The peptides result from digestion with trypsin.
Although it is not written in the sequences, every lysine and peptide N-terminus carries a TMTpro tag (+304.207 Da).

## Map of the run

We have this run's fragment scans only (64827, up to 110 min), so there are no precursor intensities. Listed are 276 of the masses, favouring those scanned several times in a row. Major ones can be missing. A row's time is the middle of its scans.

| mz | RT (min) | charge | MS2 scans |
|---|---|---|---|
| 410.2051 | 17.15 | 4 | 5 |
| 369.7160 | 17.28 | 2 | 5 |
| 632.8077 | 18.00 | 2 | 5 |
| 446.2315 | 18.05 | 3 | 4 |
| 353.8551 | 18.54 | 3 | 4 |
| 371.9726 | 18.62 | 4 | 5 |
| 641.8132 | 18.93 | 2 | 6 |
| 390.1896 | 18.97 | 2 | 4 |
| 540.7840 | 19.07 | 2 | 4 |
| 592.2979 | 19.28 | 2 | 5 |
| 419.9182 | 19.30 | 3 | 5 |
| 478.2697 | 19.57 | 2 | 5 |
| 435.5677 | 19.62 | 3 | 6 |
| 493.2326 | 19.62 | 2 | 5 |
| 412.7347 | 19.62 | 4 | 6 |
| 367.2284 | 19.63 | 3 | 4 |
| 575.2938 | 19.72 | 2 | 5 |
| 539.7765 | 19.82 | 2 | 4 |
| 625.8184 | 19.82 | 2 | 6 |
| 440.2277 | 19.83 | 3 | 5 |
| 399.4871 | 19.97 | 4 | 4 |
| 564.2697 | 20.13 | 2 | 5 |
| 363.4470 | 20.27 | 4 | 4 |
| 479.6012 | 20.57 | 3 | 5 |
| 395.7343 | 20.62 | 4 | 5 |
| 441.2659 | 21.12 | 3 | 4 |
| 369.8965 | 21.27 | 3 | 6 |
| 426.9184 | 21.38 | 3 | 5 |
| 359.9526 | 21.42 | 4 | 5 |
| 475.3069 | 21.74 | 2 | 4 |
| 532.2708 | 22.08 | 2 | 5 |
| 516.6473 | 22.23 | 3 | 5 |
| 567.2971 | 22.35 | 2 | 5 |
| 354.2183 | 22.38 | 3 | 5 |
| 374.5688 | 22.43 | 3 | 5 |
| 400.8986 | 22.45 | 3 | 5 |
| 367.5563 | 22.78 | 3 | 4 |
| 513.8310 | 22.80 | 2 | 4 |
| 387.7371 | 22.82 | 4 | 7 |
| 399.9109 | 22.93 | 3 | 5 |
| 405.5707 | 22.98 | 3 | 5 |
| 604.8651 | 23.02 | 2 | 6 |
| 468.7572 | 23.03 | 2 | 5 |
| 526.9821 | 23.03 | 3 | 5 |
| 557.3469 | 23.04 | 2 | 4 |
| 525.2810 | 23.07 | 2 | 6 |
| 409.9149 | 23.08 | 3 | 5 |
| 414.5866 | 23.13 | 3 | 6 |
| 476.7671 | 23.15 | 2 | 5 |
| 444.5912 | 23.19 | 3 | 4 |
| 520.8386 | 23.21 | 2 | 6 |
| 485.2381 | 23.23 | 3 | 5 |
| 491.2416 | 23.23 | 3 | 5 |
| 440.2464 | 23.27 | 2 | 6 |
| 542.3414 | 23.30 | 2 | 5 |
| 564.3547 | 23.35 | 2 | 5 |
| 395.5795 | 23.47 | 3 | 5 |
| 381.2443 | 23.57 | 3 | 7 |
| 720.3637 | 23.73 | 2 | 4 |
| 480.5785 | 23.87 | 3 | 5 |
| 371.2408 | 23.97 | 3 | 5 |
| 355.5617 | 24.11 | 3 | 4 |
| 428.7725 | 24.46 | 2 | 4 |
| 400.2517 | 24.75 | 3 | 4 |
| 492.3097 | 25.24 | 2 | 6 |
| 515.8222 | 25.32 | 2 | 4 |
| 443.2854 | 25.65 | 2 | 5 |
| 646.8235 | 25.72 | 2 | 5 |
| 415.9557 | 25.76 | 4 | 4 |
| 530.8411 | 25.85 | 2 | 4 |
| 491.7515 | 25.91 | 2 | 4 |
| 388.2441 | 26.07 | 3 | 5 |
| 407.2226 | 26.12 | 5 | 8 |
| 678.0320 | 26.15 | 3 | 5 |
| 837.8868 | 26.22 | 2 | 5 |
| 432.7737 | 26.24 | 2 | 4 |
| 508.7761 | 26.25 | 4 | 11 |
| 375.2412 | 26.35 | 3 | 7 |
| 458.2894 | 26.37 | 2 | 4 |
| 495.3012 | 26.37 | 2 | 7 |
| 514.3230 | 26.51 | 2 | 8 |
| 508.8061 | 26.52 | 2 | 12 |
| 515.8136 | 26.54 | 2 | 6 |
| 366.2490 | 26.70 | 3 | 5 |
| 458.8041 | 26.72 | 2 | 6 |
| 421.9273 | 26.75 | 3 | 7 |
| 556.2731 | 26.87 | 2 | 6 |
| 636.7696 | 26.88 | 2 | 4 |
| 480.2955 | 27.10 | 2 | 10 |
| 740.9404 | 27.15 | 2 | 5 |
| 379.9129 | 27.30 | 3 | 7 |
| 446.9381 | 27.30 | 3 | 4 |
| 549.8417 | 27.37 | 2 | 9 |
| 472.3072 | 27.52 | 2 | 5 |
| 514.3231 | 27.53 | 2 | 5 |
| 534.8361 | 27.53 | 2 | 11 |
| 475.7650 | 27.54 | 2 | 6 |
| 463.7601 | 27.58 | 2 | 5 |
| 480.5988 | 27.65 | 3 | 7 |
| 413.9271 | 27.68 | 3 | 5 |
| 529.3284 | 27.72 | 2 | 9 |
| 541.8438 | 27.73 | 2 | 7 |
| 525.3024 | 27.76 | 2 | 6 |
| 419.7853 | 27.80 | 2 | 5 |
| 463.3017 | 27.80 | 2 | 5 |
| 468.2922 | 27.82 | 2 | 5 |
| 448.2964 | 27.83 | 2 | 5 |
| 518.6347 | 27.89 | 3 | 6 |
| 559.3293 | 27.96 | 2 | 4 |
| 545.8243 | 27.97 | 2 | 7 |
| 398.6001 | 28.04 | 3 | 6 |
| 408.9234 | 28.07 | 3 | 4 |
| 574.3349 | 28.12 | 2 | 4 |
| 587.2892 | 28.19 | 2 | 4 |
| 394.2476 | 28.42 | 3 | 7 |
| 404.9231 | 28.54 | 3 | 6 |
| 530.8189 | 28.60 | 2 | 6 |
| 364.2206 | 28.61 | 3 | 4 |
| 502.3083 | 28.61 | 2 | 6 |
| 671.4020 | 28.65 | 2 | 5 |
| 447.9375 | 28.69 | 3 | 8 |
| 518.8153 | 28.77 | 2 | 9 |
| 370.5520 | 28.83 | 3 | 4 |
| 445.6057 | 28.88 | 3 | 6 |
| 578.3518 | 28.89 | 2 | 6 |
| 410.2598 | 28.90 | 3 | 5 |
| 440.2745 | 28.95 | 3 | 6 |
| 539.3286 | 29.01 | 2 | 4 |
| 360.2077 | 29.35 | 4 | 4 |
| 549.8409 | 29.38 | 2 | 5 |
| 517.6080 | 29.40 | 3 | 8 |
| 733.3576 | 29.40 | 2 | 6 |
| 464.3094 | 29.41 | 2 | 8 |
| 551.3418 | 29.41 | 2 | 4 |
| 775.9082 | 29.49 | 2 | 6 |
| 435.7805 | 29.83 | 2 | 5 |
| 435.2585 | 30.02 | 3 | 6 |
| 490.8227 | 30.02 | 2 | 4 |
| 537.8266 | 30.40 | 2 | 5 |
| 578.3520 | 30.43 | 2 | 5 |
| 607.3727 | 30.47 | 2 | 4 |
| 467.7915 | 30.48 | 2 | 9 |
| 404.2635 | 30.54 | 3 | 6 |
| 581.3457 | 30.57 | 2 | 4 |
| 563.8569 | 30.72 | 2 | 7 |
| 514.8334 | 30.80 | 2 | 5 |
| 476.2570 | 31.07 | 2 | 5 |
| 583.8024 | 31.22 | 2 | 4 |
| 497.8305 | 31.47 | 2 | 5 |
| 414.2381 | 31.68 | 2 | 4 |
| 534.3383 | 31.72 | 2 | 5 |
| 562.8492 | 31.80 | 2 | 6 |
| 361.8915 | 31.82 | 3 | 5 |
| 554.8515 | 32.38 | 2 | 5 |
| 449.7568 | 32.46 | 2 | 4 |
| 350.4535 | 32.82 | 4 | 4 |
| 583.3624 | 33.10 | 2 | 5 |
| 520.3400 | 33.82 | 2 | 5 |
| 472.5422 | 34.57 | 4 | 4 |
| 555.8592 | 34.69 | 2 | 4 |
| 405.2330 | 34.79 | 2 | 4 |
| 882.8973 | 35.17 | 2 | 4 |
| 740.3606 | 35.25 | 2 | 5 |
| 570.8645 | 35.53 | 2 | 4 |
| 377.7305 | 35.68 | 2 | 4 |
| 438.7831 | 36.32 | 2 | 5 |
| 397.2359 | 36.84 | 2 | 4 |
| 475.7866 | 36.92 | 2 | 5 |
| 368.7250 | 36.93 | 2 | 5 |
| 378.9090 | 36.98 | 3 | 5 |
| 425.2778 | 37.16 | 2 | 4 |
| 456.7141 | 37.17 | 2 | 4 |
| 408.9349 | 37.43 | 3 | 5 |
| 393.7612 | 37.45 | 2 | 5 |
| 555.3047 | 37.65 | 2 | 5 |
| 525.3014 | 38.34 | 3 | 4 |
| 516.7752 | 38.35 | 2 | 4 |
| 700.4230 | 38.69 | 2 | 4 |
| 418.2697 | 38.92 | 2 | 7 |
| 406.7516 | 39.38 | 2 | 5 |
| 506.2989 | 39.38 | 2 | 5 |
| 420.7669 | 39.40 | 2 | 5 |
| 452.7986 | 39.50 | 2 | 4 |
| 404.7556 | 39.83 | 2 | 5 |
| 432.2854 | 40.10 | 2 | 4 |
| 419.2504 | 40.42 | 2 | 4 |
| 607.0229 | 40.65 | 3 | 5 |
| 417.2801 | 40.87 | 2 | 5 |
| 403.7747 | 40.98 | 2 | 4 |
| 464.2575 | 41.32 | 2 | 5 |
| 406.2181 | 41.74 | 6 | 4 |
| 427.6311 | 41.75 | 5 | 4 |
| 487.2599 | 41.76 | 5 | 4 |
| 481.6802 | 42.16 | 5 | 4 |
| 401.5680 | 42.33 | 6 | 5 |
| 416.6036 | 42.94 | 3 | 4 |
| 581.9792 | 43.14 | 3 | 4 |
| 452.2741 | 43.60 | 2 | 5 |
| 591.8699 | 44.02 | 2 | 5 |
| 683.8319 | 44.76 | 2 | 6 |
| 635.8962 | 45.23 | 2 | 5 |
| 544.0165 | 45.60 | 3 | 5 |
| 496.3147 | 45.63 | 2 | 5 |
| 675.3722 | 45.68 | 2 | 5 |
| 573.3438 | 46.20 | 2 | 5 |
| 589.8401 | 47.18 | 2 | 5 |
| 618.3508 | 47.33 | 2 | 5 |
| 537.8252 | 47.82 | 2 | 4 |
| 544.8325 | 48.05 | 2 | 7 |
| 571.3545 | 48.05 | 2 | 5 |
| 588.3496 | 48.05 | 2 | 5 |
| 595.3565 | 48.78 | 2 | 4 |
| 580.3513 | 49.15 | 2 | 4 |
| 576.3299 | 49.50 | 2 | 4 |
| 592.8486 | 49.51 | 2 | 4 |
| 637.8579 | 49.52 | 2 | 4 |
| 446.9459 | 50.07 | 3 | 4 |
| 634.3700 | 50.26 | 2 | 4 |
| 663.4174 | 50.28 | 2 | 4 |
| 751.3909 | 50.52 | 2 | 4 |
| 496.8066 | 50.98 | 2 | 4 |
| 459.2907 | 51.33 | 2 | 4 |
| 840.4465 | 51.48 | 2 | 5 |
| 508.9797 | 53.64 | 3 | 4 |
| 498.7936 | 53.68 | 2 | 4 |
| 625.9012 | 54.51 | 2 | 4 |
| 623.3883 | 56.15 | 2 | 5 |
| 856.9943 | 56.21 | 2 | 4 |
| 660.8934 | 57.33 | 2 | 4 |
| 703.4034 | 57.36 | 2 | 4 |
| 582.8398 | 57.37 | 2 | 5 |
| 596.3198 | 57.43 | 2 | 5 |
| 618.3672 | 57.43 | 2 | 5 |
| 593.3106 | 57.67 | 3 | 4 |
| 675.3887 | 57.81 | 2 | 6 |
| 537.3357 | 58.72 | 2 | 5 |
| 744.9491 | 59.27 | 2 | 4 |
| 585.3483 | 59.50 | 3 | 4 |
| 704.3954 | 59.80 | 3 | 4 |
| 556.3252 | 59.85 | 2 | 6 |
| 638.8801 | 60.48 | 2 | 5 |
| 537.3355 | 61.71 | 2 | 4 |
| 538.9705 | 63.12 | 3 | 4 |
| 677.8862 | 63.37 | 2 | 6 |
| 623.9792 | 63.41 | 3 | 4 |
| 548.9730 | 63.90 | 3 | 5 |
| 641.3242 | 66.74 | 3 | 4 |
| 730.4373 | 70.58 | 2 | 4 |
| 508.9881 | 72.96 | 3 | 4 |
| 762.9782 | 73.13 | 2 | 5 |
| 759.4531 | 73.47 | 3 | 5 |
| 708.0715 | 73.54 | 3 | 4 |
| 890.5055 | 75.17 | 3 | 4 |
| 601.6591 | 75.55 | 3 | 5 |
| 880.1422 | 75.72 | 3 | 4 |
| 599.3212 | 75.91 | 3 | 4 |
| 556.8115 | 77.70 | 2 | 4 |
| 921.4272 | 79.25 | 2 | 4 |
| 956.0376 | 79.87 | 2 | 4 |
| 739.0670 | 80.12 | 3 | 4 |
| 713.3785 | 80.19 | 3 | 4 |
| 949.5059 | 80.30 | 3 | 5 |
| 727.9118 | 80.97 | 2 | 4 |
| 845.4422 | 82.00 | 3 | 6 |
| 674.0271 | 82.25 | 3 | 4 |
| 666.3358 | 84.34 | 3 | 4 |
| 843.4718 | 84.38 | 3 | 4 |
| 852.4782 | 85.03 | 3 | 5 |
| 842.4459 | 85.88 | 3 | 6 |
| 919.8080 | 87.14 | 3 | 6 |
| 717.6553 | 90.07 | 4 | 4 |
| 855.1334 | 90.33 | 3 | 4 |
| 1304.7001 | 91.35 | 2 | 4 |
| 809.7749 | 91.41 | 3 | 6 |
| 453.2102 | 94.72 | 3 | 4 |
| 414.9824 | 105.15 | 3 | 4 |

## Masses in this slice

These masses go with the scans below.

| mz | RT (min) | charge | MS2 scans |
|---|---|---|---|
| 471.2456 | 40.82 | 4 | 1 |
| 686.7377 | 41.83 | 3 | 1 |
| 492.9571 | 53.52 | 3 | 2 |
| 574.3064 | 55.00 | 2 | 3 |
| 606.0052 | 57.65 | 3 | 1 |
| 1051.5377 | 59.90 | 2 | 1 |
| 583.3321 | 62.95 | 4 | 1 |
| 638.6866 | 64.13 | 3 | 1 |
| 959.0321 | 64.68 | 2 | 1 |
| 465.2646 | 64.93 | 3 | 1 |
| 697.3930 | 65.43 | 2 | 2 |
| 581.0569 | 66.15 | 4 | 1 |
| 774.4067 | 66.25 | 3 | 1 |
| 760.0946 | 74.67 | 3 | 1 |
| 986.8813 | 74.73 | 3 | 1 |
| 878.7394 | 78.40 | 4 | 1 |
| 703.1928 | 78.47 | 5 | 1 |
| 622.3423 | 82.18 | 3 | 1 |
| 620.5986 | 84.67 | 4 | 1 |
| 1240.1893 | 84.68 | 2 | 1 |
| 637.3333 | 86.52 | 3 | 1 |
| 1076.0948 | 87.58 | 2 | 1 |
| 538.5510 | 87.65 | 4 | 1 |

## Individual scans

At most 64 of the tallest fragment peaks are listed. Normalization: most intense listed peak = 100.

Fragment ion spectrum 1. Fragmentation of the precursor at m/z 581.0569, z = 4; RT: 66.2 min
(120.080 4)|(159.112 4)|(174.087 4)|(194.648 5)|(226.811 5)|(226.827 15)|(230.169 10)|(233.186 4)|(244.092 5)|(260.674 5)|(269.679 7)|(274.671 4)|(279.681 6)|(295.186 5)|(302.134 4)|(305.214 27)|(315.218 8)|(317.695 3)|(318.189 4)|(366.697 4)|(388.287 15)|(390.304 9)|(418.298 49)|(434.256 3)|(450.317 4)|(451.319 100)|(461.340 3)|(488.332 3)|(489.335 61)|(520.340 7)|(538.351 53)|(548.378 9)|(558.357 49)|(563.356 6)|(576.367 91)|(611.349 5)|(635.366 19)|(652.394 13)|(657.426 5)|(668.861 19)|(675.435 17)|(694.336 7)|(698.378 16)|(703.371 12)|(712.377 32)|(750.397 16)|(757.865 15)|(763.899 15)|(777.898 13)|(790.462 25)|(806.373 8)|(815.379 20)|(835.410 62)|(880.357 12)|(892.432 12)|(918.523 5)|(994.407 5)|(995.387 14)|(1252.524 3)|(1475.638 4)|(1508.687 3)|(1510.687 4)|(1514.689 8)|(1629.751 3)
Leading candidate: LASVDQFRDSMDNSK
Certainty: 0.95
Annotation: 120.080 = imm. F, 244.092 = internal DQ, 260.674 = y_2-H2O^2, 269.679 = y_2^2, 302.134 = internal SVD, 305.214 = intact tag, 317.695 = y_3-H2O^2, 318.189 = y_3-NH3^2, 390.304 = a_1, 418.298 = b_1, 451.319 = y_1, 461.340 = a_2, 489.335 = b_2, 520.340 = y_2-H2O, 538.351 = y_2, 548.378 = a_3, 558.357 = b_3-H2O, 576.367 = b_3, 611.349 = b_8^2, 635.366 = y_3-NH3, 652.394 = y_3, 657.426 = b_4-H2O, 668.861 = b_9^2, 675.435 = b_4, 703.371 = b_10-H2O^2, 712.377 = b_10^2, 750.397 = y_4-NH3, 757.865 = y_10-NH3^2, 777.898 = b_11^2, 790.462 = b_5, 815.379 = y_11-NH3^2, 835.410 = b_12^2, 892.432 = b_13^2, 918.523 = b_6, 1629.751 = y_11-NH3

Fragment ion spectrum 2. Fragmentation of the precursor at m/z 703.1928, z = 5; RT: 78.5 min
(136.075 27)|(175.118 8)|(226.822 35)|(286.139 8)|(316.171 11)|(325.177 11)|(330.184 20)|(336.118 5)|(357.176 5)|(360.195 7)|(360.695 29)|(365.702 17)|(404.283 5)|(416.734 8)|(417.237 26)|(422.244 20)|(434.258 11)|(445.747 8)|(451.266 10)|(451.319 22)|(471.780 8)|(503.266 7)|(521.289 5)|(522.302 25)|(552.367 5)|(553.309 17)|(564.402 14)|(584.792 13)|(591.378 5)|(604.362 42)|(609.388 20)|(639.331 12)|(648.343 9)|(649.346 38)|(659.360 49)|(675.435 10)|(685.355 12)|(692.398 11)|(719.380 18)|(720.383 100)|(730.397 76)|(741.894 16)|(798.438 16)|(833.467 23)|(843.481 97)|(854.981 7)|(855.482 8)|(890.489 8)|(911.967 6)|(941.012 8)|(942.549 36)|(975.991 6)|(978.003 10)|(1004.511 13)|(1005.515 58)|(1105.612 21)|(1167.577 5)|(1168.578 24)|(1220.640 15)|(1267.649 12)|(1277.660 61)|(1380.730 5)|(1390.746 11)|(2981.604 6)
Leading candidate: GLGVSGEAEGHALLLGNQALLNEQQVGTK
Certainty: 0.90
Annotation: 451.319 = y_1, 552.367 = y_2, 591.378 = y_3-H2O, 609.388 = y_3, 685.355 = b_12^2, 741.894 = b_13^2, 798.438 = b_14^2, 854.981 = b_15^2, 855.482 = b_15^2 13C
Likely also present: ESQAIGDYVLAHAYLR (3+, m/z 704.05): 175.118 = y_1, 451.266 = y_3, 521.289 = b_2, 522.302 = y_4, 649.346 = b_3, 659.360 = y_5, 720.383 = b_4, 730.397 = y_6, 833.467 = b_5, 843.481 = y_7, 890.489 = b_6, 942.549 = y_8, 1005.515 = b_7, 1105.612 = y_9, 1168.578 = b_8, 1220.640 = y_10, 1267.649 = b_9, 1277.660 = y_11, 1380.730 = b_10, 1390.746 = y_12

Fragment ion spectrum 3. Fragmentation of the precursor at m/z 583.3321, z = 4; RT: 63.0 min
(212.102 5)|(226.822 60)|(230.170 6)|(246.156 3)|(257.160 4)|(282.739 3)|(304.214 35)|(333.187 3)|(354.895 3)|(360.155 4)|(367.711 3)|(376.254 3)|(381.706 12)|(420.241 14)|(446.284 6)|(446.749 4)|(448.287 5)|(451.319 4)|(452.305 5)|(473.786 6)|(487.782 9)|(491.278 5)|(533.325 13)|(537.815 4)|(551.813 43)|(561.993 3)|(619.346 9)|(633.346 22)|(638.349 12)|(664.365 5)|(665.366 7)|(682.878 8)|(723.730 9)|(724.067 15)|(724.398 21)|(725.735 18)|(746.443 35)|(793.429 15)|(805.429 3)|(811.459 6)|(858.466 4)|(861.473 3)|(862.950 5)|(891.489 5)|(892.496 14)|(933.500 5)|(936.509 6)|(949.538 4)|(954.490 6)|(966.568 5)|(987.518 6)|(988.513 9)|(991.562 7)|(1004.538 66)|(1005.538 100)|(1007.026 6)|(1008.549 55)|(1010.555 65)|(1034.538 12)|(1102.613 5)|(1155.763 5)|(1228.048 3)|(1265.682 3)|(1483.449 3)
Leading candidate: RDGEIVQYVPFDKR
Certainty: 0.85
Annotation: 304.214 = y_2^2, 381.706 = b_4^2, 487.782 = b_6^2, 533.325 = y_6^2, 551.813 = b_7^2, 633.346 = b_8^2, 682.878 = b_9^2, 858.466 = b_5-NH3, 949.538 = y_5-NH3, 966.568 = y_5, 1102.613 = b_7, 1265.682 = b_8

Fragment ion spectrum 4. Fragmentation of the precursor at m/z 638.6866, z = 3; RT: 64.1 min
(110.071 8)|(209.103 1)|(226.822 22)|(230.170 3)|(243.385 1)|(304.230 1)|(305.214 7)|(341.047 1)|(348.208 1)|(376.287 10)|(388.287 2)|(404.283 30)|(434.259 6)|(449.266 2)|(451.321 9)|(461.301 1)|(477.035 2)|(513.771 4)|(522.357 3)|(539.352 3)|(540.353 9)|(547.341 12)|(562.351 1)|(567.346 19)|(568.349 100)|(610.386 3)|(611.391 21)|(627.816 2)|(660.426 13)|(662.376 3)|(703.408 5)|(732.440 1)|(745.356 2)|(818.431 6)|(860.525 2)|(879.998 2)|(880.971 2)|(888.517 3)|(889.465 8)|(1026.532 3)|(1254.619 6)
Leading candidate: ELIPMHADTVQISR
Certainty: 0.99
Annotation: 110.071 = imm. H, 305.214 = intact tag, 434.259 = b_1, 513.771 = y_9^2, 547.341 = b_2, 627.816 = y_11^2, 660.426 = b_3, 703.408 = y_6, 818.431 = y_7, 860.525 = a_5, 888.517 = b_5, 889.465 = y_8, 1026.532 = y_9, 1254.619 = y_11

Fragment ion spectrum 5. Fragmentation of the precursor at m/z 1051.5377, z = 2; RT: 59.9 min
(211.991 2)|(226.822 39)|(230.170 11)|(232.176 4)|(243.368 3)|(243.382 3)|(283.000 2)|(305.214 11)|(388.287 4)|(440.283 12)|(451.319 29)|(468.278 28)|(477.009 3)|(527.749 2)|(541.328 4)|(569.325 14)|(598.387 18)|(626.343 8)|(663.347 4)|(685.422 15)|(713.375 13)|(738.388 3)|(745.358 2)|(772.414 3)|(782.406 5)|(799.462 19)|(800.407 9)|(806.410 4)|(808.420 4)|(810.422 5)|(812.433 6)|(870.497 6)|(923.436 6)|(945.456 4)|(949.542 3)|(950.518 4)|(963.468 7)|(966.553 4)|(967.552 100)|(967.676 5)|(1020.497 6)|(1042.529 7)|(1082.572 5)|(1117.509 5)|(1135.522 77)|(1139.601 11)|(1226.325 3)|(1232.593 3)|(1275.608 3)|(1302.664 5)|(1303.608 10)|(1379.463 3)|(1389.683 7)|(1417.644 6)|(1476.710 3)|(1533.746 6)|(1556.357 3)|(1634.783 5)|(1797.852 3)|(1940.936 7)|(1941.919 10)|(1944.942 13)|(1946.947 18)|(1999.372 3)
Leading candidate: YTGSSYGDPANSFK
Certainty: 0.99
Annotation: 305.214 = intact tag, 440.283 = a_1, 451.319 = y_1, 468.278 = b_1, 541.328 = a_2, 569.325 = b_2, 598.387 = y_2, 626.343 = b_3, 685.422 = y_3, 713.375 = b_4, 772.414 = a_5, 782.406 = b_5-H2O, 799.462 = y_4, 800.407 = b_5, 870.497 = y_5, 945.456 = b_6-H2O, 949.542 = y_6-H2O, 950.518 = y_6-NH3, 963.468 = b_6, 967.552 = y_6, 1020.497 = b_7, 1042.529 = p-H2O^2, 1082.572 = y_7, 1117.509 = b_8-H2O, 1135.522 = b_8, 1139.601 = y_8, 1232.593 = b_9, 1275.608 = a_10, 1302.664 = y_9, 1303.608 = b_10, 1389.683 = y_10, 1417.644 = b_11, 1476.710 = y_11, 1533.746 = y_12, 1634.783 = y_13

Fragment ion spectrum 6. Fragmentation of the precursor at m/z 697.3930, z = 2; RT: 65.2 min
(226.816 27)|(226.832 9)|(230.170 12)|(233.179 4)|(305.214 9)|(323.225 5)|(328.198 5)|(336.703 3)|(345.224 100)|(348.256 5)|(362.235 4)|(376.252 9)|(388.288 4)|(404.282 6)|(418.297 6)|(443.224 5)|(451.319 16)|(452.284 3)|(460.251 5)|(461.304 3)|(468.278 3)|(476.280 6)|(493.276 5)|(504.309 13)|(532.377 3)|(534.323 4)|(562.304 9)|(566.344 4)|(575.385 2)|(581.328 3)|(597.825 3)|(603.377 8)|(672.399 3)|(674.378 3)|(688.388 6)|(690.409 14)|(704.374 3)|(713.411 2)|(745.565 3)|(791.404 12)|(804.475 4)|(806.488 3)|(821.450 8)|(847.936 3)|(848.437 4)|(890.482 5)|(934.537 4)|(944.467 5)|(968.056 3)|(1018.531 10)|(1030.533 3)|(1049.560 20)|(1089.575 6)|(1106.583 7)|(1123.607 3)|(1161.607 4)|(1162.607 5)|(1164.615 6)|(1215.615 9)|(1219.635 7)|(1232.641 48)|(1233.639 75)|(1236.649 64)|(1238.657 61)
Leading candidate: AQVSMLDGIR
Certainty: 0.99
Annotation: 305.214 = intact tag, 328.198 = y_3-NH3, 345.224 = y_3, 348.256 = a_1, 376.252 = b_1, 443.224 = y_4-NH3, 460.251 = y_4, 504.309 = b_2, 575.385 = a_3, 603.377 = b_3, 672.399 = b_4-H2O, 688.388 = p-H2O^2, 690.409 = b_4, 704.374 = y_6, 791.404 = y_7, 821.450 = b_5, 890.482 = y_8, 934.537 = b_6, 1018.531 = y_9, 1049.560 = b_7, 1106.583 = b_8

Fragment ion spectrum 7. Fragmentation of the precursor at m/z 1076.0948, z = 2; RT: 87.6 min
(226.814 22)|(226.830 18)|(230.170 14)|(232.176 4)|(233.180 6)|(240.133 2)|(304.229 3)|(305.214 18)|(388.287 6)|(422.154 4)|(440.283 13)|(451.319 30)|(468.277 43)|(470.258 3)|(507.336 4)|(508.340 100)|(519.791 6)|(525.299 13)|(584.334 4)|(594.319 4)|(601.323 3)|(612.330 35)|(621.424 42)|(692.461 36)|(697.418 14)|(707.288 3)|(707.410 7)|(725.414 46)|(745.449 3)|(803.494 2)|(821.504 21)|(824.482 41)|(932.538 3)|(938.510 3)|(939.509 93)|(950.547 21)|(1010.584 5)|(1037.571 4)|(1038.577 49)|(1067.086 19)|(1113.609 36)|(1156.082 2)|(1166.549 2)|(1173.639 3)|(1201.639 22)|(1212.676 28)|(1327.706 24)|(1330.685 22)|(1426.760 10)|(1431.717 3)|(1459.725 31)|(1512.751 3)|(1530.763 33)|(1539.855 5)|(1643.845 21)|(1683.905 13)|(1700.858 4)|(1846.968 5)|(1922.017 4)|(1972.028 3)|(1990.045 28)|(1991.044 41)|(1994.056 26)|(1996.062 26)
Leading candidate: YGSLVDVYEEAIGK
Certainty: 0.99
Annotation: 305.214 = intact tag, 422.154 = internal YEE, 440.283 = a_1, 451.319 = y_1, 468.277 = b_1, 508.340 = y_2, 525.299 = b_2, 584.334 = a_3, 594.319 = b_3-H2O, 612.330 = b_3, 621.424 = y_3, 692.461 = y_4, 697.418 = a_4, 707.410 = b_4-H2O, 725.414 = b_4, 803.494 = y_5-H2O, 821.504 = y_5, 824.482 = b_5, 932.538 = y_6-H2O, 939.509 = b_6, 950.547 = y_6, 1010.584 = a_7, 1038.577 = b_7, 1067.086 = p-H2O^2, 1113.609 = y_7, 1173.639 = a_8, 1201.639 = b_8, 1212.676 = y_8, 1327.706 = y_9, 1330.685 = b_9, 1426.760 = y_10, 1459.725 = b_10, 1512.751 = b_11-H2O, 1530.763 = b_11, 1539.855 = y_11, 1643.845 = b_12, 1683.905 = y_13, 1700.858 = b_13

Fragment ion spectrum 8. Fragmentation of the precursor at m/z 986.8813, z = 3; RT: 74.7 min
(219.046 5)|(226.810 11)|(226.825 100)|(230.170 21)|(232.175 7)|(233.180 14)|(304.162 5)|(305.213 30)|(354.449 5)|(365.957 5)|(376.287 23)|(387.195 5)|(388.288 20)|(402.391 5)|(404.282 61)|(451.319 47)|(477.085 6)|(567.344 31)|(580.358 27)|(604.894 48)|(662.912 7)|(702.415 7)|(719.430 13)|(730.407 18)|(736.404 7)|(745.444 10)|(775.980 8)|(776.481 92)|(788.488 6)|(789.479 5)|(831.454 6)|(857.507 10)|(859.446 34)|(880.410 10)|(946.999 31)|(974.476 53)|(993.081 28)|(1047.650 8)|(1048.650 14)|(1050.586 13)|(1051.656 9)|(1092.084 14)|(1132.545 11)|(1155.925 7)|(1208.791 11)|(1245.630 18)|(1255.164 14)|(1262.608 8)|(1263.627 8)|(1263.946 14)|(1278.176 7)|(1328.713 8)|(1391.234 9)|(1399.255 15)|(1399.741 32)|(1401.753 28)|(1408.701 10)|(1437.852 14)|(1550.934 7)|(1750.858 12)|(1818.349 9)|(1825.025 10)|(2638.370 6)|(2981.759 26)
Leading candidate: VYYEN[Deamidated]GTLYINDKPVEK
Certainty: 0.99
Annotation: 305.213 = intact tag, 376.287 = a_1, 404.282 = b_1, 451.319 = y_1, 567.344 = b_2, 580.358 = y_2, 604.894 = y_5^2, 702.415 = a_3, 719.430 = y_7^2, 730.407 = b_3, 776.481 = y_4, 831.454 = a_4, 857.507 = y_9^2, 859.446 = b_4, 974.476 = b_5, 993.081 = y_12^2, 1050.586 = y_13^2, 1092.084 = b_13^2, 1132.545 = b_7, 1208.791 = y_5, 1245.630 = b_8, 1278.176 = y_16^2, 1408.701 = b_9, 1437.852 = y_7, 1550.934 = y_8, 1750.858 = b_12

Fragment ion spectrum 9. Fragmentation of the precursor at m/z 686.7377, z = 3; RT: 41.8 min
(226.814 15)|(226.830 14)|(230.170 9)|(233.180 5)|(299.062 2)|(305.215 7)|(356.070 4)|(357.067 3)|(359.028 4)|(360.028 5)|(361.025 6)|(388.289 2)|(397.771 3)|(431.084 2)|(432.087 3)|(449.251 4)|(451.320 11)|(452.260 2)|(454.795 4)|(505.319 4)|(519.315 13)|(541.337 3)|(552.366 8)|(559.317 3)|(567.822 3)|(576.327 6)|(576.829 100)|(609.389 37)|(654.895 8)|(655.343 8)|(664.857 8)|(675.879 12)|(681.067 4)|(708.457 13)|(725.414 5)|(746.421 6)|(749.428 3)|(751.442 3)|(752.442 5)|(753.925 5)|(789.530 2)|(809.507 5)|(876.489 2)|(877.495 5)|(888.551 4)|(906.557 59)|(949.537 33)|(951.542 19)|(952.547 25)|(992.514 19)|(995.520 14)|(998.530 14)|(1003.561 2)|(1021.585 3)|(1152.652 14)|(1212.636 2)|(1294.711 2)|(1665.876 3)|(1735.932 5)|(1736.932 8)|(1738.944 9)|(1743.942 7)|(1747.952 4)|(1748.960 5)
Leading candidate: GKNEDPTVGTK
Certainty: 0.99
Annotation: 305.215 = intact tag, 397.771 = b_2^2, 451.320 = y_1, 454.795 = b_3^2, 519.315 = b_4^2, 552.366 = y_2, 567.822 = b_5-H2O^2, 576.829 = b_5^2, 609.389 = y_3, 675.879 = b_7^2, 681.067 = p-NH3^3, 708.457 = y_4, 725.414 = b_8^2, 753.925 = b_9^2, 809.507 = y_5, 888.551 = y_6-H2O, 906.557 = y_6, 1021.585 = y_7, 1152.652 = b_5

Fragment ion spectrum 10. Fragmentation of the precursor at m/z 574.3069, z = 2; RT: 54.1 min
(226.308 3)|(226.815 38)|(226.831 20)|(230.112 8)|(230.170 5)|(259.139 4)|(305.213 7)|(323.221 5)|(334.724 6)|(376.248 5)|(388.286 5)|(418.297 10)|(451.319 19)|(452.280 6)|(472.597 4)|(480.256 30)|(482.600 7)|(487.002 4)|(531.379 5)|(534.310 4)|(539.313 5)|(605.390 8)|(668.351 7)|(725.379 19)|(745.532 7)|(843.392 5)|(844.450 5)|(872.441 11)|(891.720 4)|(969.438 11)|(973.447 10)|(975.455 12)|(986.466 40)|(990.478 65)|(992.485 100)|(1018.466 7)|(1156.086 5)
Leading candidate: FSEGFTR
Certainty: 0.98
Annotation: 259.139 = y_2-NH3, 305.213 = intact tag, 452.280 = b_1, 480.256 = y_4, 539.313 = b_2, 668.351 = b_3, 725.379 = b_4, 844.450 = a_5, 872.441 = b_5

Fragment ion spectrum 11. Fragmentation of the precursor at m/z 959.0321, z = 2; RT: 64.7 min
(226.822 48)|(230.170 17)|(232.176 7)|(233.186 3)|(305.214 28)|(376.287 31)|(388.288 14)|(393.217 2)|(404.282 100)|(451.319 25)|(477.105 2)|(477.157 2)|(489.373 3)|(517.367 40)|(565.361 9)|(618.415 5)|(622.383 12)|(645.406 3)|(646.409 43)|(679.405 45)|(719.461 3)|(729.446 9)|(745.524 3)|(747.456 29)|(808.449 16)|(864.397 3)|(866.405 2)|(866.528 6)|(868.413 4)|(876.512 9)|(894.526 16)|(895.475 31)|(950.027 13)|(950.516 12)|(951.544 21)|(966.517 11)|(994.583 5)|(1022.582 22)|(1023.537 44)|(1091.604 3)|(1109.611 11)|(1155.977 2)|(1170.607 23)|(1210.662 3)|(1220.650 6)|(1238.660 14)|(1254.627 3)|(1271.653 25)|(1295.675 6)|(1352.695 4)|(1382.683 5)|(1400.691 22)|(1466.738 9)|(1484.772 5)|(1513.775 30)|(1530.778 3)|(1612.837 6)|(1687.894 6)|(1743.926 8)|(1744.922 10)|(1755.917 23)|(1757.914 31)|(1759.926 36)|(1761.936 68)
Leading candidate: VIETFGASEGGNK
Certainty: 0.99
Annotation: 305.214 = intact tag, 376.287 = a_1, 404.282 = b_1, 451.319 = y_1, 489.373 = a_2, 517.367 = b_2, 565.361 = y_2, 618.415 = a_3, 622.383 = y_3, 646.409 = b_3, 679.405 = y_4, 719.461 = a_4, 729.446 = b_4-H2O, 747.456 = b_4, 808.449 = y_5, 866.528 = a_5, 876.512 = b_5-H2O, 894.526 = b_5, 895.475 = y_6, 950.027 = p-H2O^2, 950.516 = p-NH3^2, 951.544 = b_6, 966.517 = y_7, 994.583 = a_7, 1022.582 = b_7, 1023.537 = y_8, 1091.604 = b_8-H2O, 1109.611 = b_8, 1170.607 = y_9, 1210.662 = a_9, 1220.650 = b_9-H2O, 1238.660 = b_9, 1254.627 = y_10-NH3, 1271.653 = y_10, 1295.675 = b_10, 1352.695 = b_11, 1382.683 = y_11-H2O, 1400.691 = y_11, 1466.738 = b_12, 1513.775 = y_12

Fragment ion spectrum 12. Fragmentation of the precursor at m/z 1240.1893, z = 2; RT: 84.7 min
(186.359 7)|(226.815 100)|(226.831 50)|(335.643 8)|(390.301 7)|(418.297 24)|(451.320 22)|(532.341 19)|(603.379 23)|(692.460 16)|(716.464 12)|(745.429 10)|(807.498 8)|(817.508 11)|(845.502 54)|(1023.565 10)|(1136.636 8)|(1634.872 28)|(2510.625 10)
Leading candidate: INALEPQMAALTDDQLK
Certainty: 0.99
Annotation: 390.301 = a_1, 418.297 = b_1, 451.320 = y_1, 532.341 = b_2, 603.379 = b_3, 692.460 = y_3, 716.464 = b_4, 807.498 = y_4, 817.508 = a_5, 845.502 = b_5, 1023.565 = y_6, 1136.636 = y_7, 1634.872 = y_12

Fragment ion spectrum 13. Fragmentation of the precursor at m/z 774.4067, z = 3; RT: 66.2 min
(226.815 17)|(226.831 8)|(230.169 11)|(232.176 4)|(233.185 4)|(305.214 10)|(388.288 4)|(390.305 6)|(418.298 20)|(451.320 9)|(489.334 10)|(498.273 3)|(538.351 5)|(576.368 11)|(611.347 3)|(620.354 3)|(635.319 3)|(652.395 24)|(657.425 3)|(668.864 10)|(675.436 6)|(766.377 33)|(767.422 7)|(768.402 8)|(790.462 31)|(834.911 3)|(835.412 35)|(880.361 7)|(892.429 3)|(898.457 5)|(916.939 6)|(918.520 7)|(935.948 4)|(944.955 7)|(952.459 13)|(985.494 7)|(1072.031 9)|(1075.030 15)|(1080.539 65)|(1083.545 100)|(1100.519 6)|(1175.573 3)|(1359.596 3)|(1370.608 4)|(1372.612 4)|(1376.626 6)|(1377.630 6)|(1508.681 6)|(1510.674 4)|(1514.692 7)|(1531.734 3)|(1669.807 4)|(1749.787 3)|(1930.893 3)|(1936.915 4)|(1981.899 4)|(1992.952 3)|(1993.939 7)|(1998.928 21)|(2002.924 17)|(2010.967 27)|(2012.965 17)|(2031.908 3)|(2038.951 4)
Same neutral mass as scan 1, in a different charge state and at about the same time. The peaks in common include scan 1's b_6, b_8^2, b_9^2, b_12^2, b_13^2, y_1, y_2 and y_3.
Leading candidate: LASVDQFRDSMDNSK
Certainty: 0.98
Annotation: 305.214 = intact tag, 390.305 = a_1, 418.298 = b_1, 451.320 = y_1, 489.334 = b_2, 538.351 = y_2, 576.368 = b_3, 611.347 = b_8^2, 652.395 = y_3, 657.425 = b_4-H2O, 668.864 = b_9^2, 675.436 = b_4, 766.377 = y_10^2, 767.422 = y_4, 768.402 = p-H2O^3, 790.462 = b_5, 835.412 = b_12^2, 892.429 = b_13^2, 898.457 = y_5, 916.939 = y_13^2, 918.520 = b_6, 935.948 = b_14^2, 952.459 = y_14^2, 985.494 = y_6, 1100.519 = y_7, 1531.734 = y_10, 1669.807 = b_12

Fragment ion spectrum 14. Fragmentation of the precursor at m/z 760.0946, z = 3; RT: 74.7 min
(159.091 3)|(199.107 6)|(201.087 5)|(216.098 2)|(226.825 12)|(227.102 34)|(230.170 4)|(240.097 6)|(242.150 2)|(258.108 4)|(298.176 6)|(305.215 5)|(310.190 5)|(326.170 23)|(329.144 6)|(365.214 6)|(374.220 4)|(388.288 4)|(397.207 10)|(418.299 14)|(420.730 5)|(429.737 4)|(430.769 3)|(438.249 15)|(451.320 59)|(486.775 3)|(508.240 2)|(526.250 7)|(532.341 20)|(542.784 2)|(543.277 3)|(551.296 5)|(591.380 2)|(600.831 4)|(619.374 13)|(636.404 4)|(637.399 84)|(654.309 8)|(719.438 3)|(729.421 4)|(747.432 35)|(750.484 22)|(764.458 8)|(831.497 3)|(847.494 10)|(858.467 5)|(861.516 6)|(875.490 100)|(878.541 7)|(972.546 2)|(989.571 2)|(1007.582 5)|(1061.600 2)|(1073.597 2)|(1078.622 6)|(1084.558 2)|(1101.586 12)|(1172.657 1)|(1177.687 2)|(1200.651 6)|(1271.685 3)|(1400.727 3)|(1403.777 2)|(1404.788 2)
Leading candidate: LNSQQPEVAEQLWK
Certainty: 0.99
Annotation: 159.091 = imm. W, 199.107 = internal PE-CO, 201.087 = internal AE, 216.098 = internal SQ, 227.102 = internal PE, 240.097 = internal EQ-H2O, 242.150 = internal QL, 258.108 = internal EQ, 305.215 = intact tag, 326.170 = internal PEV, 329.144 = internal AEQ, 397.207 = internal PEVA, 418.299 = b_1, 451.320 = y_1, 526.250 = internal PEVAE, 532.341 = b_2, 591.380 = a_3, 619.374 = b_3, 637.399 = y_2, 654.309 = internal PEVAEQ, 719.438 = a_4, 729.421 = b_4-H2O, 747.432 = b_4, 750.484 = y_3, 847.494 = a_5, 858.467 = b_5-NH3, 861.516 = y_4-NH3, 875.490 = b_5, 878.541 = y_4, 972.546 = b_6, 989.571 = y_5-H2O, 1007.582 = y_5, 1061.600 = y_6-NH3, 1073.597 = a_7, 1078.622 = y_6, 1084.558 = b_7-NH3, 1101.586 = b_7, 1172.657 = a_8, 1177.687 = y_7, 1200.651 = b_8, 1271.685 = b_9, 1400.727 = b_10, 1403.777 = y_9, 1404.788 = y_9 13C

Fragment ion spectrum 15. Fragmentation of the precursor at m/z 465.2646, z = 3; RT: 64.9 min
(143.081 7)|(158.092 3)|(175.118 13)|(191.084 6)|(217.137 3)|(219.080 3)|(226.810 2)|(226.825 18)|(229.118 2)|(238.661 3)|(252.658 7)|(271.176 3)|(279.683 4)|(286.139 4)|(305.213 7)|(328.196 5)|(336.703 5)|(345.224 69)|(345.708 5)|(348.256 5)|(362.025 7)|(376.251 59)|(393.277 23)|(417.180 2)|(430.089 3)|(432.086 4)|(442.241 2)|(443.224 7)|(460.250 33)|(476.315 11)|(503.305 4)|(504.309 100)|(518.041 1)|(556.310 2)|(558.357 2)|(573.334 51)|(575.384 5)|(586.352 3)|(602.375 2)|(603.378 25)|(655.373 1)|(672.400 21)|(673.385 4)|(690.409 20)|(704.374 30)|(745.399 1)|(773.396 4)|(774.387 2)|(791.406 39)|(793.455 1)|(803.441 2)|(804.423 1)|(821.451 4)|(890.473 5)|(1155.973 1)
Same neutral mass as scan 6, in a different charge state and at about the same time. Recurring here: scan 6's b_3, b_4, b_5, y_3, y_4, y_6, y_7 and y_8.
Leading candidate: AQVSMLDGIR
Certainty: 0.99
Annotation: 158.092 = y_1-NH3, 175.118 = y_1, 191.084 = internal SM-CO, 219.080 = internal SM, 229.118 = internal LD, 271.176 = y_2-NH3, 286.139 = internal LDG, 305.213 = intact tag, 328.196 = y_3-NH3, 345.224 = y_3, 348.256 = a_1, 376.251 = b_1, 417.180 = internal MLDG, 442.241 = y_4-H2O, 443.224 = y_4-NH3, 460.250 = y_4, 476.315 = a_2, 504.309 = b_2, 556.310 = y_5-NH3, 573.334 = y_5, 575.384 = a_3, 586.352 = b_3-NH3, 603.378 = b_3, 672.400 = b_4-H2O, 673.385 = b_4-NH3, 690.409 = b_4, 704.374 = y_6, 773.396 = y_7-H2O, 774.387 = y_7-NH3, 791.406 = y_7, 793.455 = a_5, 803.441 = b_5-H2O, 804.423 = b_5-NH3, 821.451 = b_5, 890.473 = y_8

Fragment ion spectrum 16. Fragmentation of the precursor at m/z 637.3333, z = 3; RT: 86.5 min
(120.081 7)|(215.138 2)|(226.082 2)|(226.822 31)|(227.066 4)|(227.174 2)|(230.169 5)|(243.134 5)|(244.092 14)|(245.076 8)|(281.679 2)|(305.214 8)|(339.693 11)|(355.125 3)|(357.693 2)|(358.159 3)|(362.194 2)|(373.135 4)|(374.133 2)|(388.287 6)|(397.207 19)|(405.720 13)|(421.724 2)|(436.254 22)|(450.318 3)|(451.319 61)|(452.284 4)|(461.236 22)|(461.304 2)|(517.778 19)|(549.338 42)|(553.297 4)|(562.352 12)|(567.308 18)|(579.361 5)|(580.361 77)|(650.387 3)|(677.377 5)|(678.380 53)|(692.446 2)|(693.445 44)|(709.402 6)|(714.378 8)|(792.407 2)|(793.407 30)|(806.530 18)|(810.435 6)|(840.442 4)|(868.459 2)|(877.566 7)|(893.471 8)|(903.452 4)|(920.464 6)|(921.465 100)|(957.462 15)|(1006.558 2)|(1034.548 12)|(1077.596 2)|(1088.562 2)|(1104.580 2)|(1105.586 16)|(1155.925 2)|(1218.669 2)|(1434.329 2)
Leading candidate: FDFQDLMEEK
Certainty: 0.99
Annotation: 120.081 = imm. F, 281.679 = y_2-H2O^2, 305.214 = intact tag, 451.319 = y_1, 452.284 = b_1, 562.352 = y_2-H2O, 567.308 = b_2, 580.361 = y_2, 709.402 = y_3, 714.378 = b_3, 840.442 = y_4, 957.462 = b_5

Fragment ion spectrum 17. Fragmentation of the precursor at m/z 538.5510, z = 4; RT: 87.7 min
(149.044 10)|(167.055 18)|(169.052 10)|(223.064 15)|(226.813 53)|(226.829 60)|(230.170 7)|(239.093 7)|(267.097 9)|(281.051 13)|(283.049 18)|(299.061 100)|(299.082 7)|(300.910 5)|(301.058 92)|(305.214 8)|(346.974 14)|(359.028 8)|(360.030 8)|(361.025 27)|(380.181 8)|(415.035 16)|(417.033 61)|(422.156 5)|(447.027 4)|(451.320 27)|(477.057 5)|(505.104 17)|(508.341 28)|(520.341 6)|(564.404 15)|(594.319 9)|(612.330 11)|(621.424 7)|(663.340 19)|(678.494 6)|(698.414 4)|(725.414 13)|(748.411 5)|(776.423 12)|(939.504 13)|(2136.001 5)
Same neutral mass as scan 7, in a different charge state and at about the same time. The peaks in common include that scan's b_3, b_4, b_6, y_1, y_2 and y_3.
Leading candidate: YGSLVDVYEEAIGK
Certainty: 0.90
Annotation: 305.214 = intact tag, 451.320 = y_1, 508.341 = y_2, 594.319 = b_3-H2O, 612.330 = b_3, 621.424 = y_3, 725.414 = b_4, 939.504 = b_6

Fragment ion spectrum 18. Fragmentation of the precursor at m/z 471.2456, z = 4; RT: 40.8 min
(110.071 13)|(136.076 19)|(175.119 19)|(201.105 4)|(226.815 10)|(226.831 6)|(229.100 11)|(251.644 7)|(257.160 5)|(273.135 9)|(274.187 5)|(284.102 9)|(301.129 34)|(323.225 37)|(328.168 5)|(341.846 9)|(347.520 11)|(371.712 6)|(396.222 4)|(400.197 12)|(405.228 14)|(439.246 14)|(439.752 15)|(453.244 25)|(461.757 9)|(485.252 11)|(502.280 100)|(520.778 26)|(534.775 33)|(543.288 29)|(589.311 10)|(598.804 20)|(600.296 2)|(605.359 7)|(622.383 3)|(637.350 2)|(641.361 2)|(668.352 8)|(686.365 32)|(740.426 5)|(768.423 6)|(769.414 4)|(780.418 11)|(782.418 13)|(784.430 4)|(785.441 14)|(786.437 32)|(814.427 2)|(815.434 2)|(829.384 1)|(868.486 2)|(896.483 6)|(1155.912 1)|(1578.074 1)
Leading candidate: YHVSNYQPSPMVR
Certainty: 0.99
Annotation: 110.071 = imm. H, 136.076 = imm. Y, 175.119 = y_1, 201.105 = internal PM-CO, 229.100 = internal PM, 251.644 = y_4^2, 257.160 = y_2-NH3, 274.187 = y_2, 328.168 = internal PMV, 396.222 = b_4^2, 405.228 = y_3, 453.244 = b_5^2, 485.252 = y_4-NH3, 502.280 = y_4, 534.775 = b_6^2, 589.311 = y_5, 598.804 = b_7^2, 668.352 = y_6-H2O, 686.365 = y_6, 814.427 = y_7

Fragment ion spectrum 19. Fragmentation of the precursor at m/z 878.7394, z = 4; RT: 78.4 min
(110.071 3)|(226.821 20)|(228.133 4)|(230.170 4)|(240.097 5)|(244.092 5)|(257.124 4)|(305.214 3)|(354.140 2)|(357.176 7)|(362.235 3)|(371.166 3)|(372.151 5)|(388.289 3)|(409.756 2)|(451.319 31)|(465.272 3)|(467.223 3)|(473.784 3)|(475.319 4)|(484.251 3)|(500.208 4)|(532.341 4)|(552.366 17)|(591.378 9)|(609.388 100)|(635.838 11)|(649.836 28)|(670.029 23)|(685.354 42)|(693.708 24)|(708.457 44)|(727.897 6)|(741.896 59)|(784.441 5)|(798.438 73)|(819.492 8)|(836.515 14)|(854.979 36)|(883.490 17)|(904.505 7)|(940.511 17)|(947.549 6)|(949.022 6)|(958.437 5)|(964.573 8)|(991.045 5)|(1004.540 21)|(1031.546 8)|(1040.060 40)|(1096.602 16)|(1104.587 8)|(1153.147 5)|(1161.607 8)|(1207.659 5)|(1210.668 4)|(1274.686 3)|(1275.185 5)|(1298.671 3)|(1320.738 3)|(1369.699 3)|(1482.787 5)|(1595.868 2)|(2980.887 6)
Same neutral mass as scan 2, in a different charge state and at about the same time. Recurring here: scan 2's b_12^2, b_13^2, b_14^2, b_15^2, y_1, y_2 and y_3.
Leading candidate: GLGVSGEAEGHALLLGNQALLNEQQVGTK
Certainty: 0.99
Annotation: 110.071 = imm. H, 228.133 = internal LN, 244.092 = internal NE, 257.124 = internal QQ, 305.214 = intact tag, 354.140 = internal NEQ-H2O, 357.176 = internal LNE, 362.235 = b_1, 371.166 = internal GNQA, 372.151 = internal NEQ, 409.756 = y_5-H2O^2, 451.319 = y_1, 473.784 = y_6-H2O^2, 475.319 = b_2, 500.208 = internal NEQQ, 532.341 = b_3, 552.366 = y_2, 591.378 = y_3-H2O, 609.388 = y_3, 649.836 = b_11^2, 685.354 = b_12^2, 708.457 = y_4, 741.896 = b_13^2, 798.438 = b_14^2, 819.492 = y_5-NH3, 836.515 = y_5, 854.979 = b_15^2, 883.490 = b_16^2, 904.505 = b_7, 940.511 = b_17^2, 947.549 = y_6-NH3, 964.573 = y_6, 1004.540 = b_18^2, 1031.546 = b_19-NH3^2, 1040.060 = b_19^2, 1096.602 = b_20^2, 1104.587 = b_9, 1153.147 = b_21^2, 1161.607 = b_10, 1207.659 = y_8, 1274.686 = b_23^2, 1275.185 = b_23^2 13C, 1298.671 = b_11, 1320.738 = y_9, 1369.699 = b_12, 1482.787 = b_13, 1595.868 = b_14

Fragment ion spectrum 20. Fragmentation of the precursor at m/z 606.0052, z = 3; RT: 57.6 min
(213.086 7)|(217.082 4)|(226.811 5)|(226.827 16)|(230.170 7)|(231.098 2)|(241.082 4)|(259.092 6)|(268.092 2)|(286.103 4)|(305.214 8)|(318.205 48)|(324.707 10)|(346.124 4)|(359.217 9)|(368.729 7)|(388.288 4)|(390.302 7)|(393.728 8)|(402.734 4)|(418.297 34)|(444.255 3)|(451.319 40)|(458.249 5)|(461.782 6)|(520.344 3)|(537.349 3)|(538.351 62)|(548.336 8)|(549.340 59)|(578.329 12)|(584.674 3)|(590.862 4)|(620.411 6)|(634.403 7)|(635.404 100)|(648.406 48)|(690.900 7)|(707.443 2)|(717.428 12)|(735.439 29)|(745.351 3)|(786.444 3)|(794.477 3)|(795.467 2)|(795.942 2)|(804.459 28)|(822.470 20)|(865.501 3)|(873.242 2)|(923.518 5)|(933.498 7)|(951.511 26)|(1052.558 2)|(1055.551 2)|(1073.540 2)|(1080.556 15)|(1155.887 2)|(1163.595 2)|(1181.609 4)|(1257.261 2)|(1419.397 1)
Leading candidate: IMVSSEETPSK
Certainty: 0.99
Annotation: 213.086 = internal ET-H2O, 217.082 = internal SE, 231.098 = internal ET, 241.082 = internal EE-H2O, 259.092 = internal EE, 305.214 = intact tag, 318.205 = y_3^2, 346.124 = internal SEE, 368.729 = y_4^2, 390.302 = a_1, 418.297 = b_1, 451.319 = y_1, 520.344 = y_2-H2O, 538.351 = y_2, 549.340 = b_2, 620.411 = a_3, 635.404 = y_3, 648.406 = b_3, 707.443 = a_4, 717.428 = b_4-H2O, 735.439 = b_4, 794.477 = a_5, 804.459 = b_5-H2O, 822.470 = b_5, 865.501 = y_5, 923.518 = a_6, 933.498 = b_6-H2O, 951.511 = b_6, 1052.558 = a_7, 1080.556 = b_7, 1163.595 = b_8-H2O, 1181.609 = b_8

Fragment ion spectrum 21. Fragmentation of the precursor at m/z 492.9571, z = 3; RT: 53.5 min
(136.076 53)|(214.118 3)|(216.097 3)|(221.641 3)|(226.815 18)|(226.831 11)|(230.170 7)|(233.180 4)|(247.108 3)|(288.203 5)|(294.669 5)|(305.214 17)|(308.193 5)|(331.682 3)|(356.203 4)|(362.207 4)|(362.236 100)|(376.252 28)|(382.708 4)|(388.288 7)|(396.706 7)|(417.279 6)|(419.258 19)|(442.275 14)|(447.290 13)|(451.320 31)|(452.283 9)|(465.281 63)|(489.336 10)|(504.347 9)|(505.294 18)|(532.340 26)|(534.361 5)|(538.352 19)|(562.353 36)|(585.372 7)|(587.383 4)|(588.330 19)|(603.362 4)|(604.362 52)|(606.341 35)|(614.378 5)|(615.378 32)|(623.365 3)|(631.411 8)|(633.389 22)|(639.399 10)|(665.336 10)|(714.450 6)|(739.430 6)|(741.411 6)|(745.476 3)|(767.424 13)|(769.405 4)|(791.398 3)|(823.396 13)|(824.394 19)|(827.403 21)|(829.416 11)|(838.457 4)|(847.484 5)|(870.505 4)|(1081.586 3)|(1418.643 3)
Leading candidate: AIDYATSK
Certainty: 0.95
Annotation: 136.076 = imm. Y, 305.214 = intact tag, 376.252 = b_1, 451.320 = y_1, 489.336 = b_2, 538.352 = y_2, 604.362 = b_3, 639.399 = y_3, 739.430 = a_4, 767.424 = b_4, 838.457 = b_5

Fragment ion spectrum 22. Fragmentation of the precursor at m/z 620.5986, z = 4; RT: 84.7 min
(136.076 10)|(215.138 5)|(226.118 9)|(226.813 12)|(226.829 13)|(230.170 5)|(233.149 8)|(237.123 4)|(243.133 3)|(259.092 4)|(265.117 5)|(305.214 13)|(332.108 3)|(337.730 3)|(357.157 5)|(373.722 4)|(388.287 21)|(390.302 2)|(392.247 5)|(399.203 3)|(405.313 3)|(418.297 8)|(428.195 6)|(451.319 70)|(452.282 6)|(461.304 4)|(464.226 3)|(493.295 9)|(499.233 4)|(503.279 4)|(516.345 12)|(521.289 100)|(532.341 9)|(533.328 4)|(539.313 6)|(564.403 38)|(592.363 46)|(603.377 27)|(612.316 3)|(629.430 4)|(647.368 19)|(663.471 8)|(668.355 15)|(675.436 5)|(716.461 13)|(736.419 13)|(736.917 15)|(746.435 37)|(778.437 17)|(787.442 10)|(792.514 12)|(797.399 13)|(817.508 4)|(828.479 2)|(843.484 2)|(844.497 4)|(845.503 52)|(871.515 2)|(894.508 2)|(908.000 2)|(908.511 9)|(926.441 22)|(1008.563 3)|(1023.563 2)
Same neutral mass as scan 12, at another charge and at about the same time. The peaks in common include scan 12's b_1, b_2, b_3, b_4, b_5, y_1 and y_6.
Leading candidate: INALEPQMAALTDDQLK
Certainty: 0.99
Annotation: 305.214 = intact tag, 332.108 = internal TDD, 357.157 = internal PQM, 390.302 = a_1, 418.297 = b_1, 428.195 = internal PQMA, 451.319 = y_1, 499.233 = internal PQMAA, 503.279 = y_6-H2O^2, 532.341 = b_2, 564.403 = y_2, 603.377 = b_3, 612.316 = internal PQMAAL, 675.436 = y_3-NH3, 716.461 = b_4, 817.508 = a_5, 828.479 = b_5-NH3, 845.503 = b_5, 1023.563 = y_6

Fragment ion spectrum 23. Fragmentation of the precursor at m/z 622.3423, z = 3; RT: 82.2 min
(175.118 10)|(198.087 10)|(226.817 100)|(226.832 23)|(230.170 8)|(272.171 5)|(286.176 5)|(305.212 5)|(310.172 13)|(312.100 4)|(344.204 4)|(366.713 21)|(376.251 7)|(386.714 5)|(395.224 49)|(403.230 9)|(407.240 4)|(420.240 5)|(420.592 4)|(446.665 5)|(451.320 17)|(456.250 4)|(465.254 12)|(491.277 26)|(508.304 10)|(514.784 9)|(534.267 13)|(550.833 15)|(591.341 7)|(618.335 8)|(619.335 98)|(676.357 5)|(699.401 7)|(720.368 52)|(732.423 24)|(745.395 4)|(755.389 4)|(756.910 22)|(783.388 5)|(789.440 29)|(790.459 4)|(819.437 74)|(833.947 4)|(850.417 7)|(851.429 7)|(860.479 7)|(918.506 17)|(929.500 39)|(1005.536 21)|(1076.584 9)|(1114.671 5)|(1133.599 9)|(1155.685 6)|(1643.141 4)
Leading candidate: ADQLGASVVVSMVER
Certainty: 0.99
Annotation: 175.118 = y_1, 286.176 = internal SVV, 305.212 = intact tag, 376.251 = b_1, 403.230 = y_3, 491.277 = b_2, 534.267 = y_4, 591.341 = a_3, 619.335 = b_3, 720.368 = y_6, 732.423 = b_4, 745.395 = y_14^2, 789.440 = b_5, 819.437 = y_7, 860.479 = b_6, 918.506 = y_8, 929.500 = b_7-H2O, 1005.536 = y_9, 1076.584 = y_10, 1133.599 = y_11

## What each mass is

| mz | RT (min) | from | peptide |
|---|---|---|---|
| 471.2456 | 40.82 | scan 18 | YHVSNYQPSPMVR |
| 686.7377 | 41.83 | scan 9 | GKNEDPTVGTK |
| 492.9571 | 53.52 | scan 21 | AIDYATSK |
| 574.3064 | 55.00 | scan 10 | FSEGFTR |
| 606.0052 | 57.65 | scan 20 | IMVSSEETPSK |
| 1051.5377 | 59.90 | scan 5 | YTGSSYGDPANSFK |
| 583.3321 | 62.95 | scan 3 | RDGEIVQYVPFDKR |
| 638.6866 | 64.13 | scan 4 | ELIPMHADTVQISR |
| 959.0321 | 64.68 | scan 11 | VIETFGASEGGNK |
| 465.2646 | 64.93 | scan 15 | AQVSMLDGIR |
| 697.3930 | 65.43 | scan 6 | AQVSMLDGIR |
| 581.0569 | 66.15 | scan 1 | LASVDQFRDSMDNSK |
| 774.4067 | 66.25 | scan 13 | LASVDQFRDSMDNSK |
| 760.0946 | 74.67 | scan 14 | LNSQQPEVAEQLWK |
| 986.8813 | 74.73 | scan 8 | VYYEN[Deamidated]GTLYINDKPVEK |
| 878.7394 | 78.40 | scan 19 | GLGVSGEAEGHALLLGNQALLNEQQVGTK |
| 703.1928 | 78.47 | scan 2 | GLGVSGEAEGHALLLGNQALLNEQQVGTK |
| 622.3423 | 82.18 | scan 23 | ADQLGASVVVSMVER |
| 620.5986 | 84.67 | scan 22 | INALEPQMAALTDDQLK |
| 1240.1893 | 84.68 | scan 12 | INALEPQMAALTDDQLK |
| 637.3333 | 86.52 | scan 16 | FDFQDLMEEK |
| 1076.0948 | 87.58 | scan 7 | YGSLVDVYEEAIGK |
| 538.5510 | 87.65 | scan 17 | YGSLVDVYEEAIGK |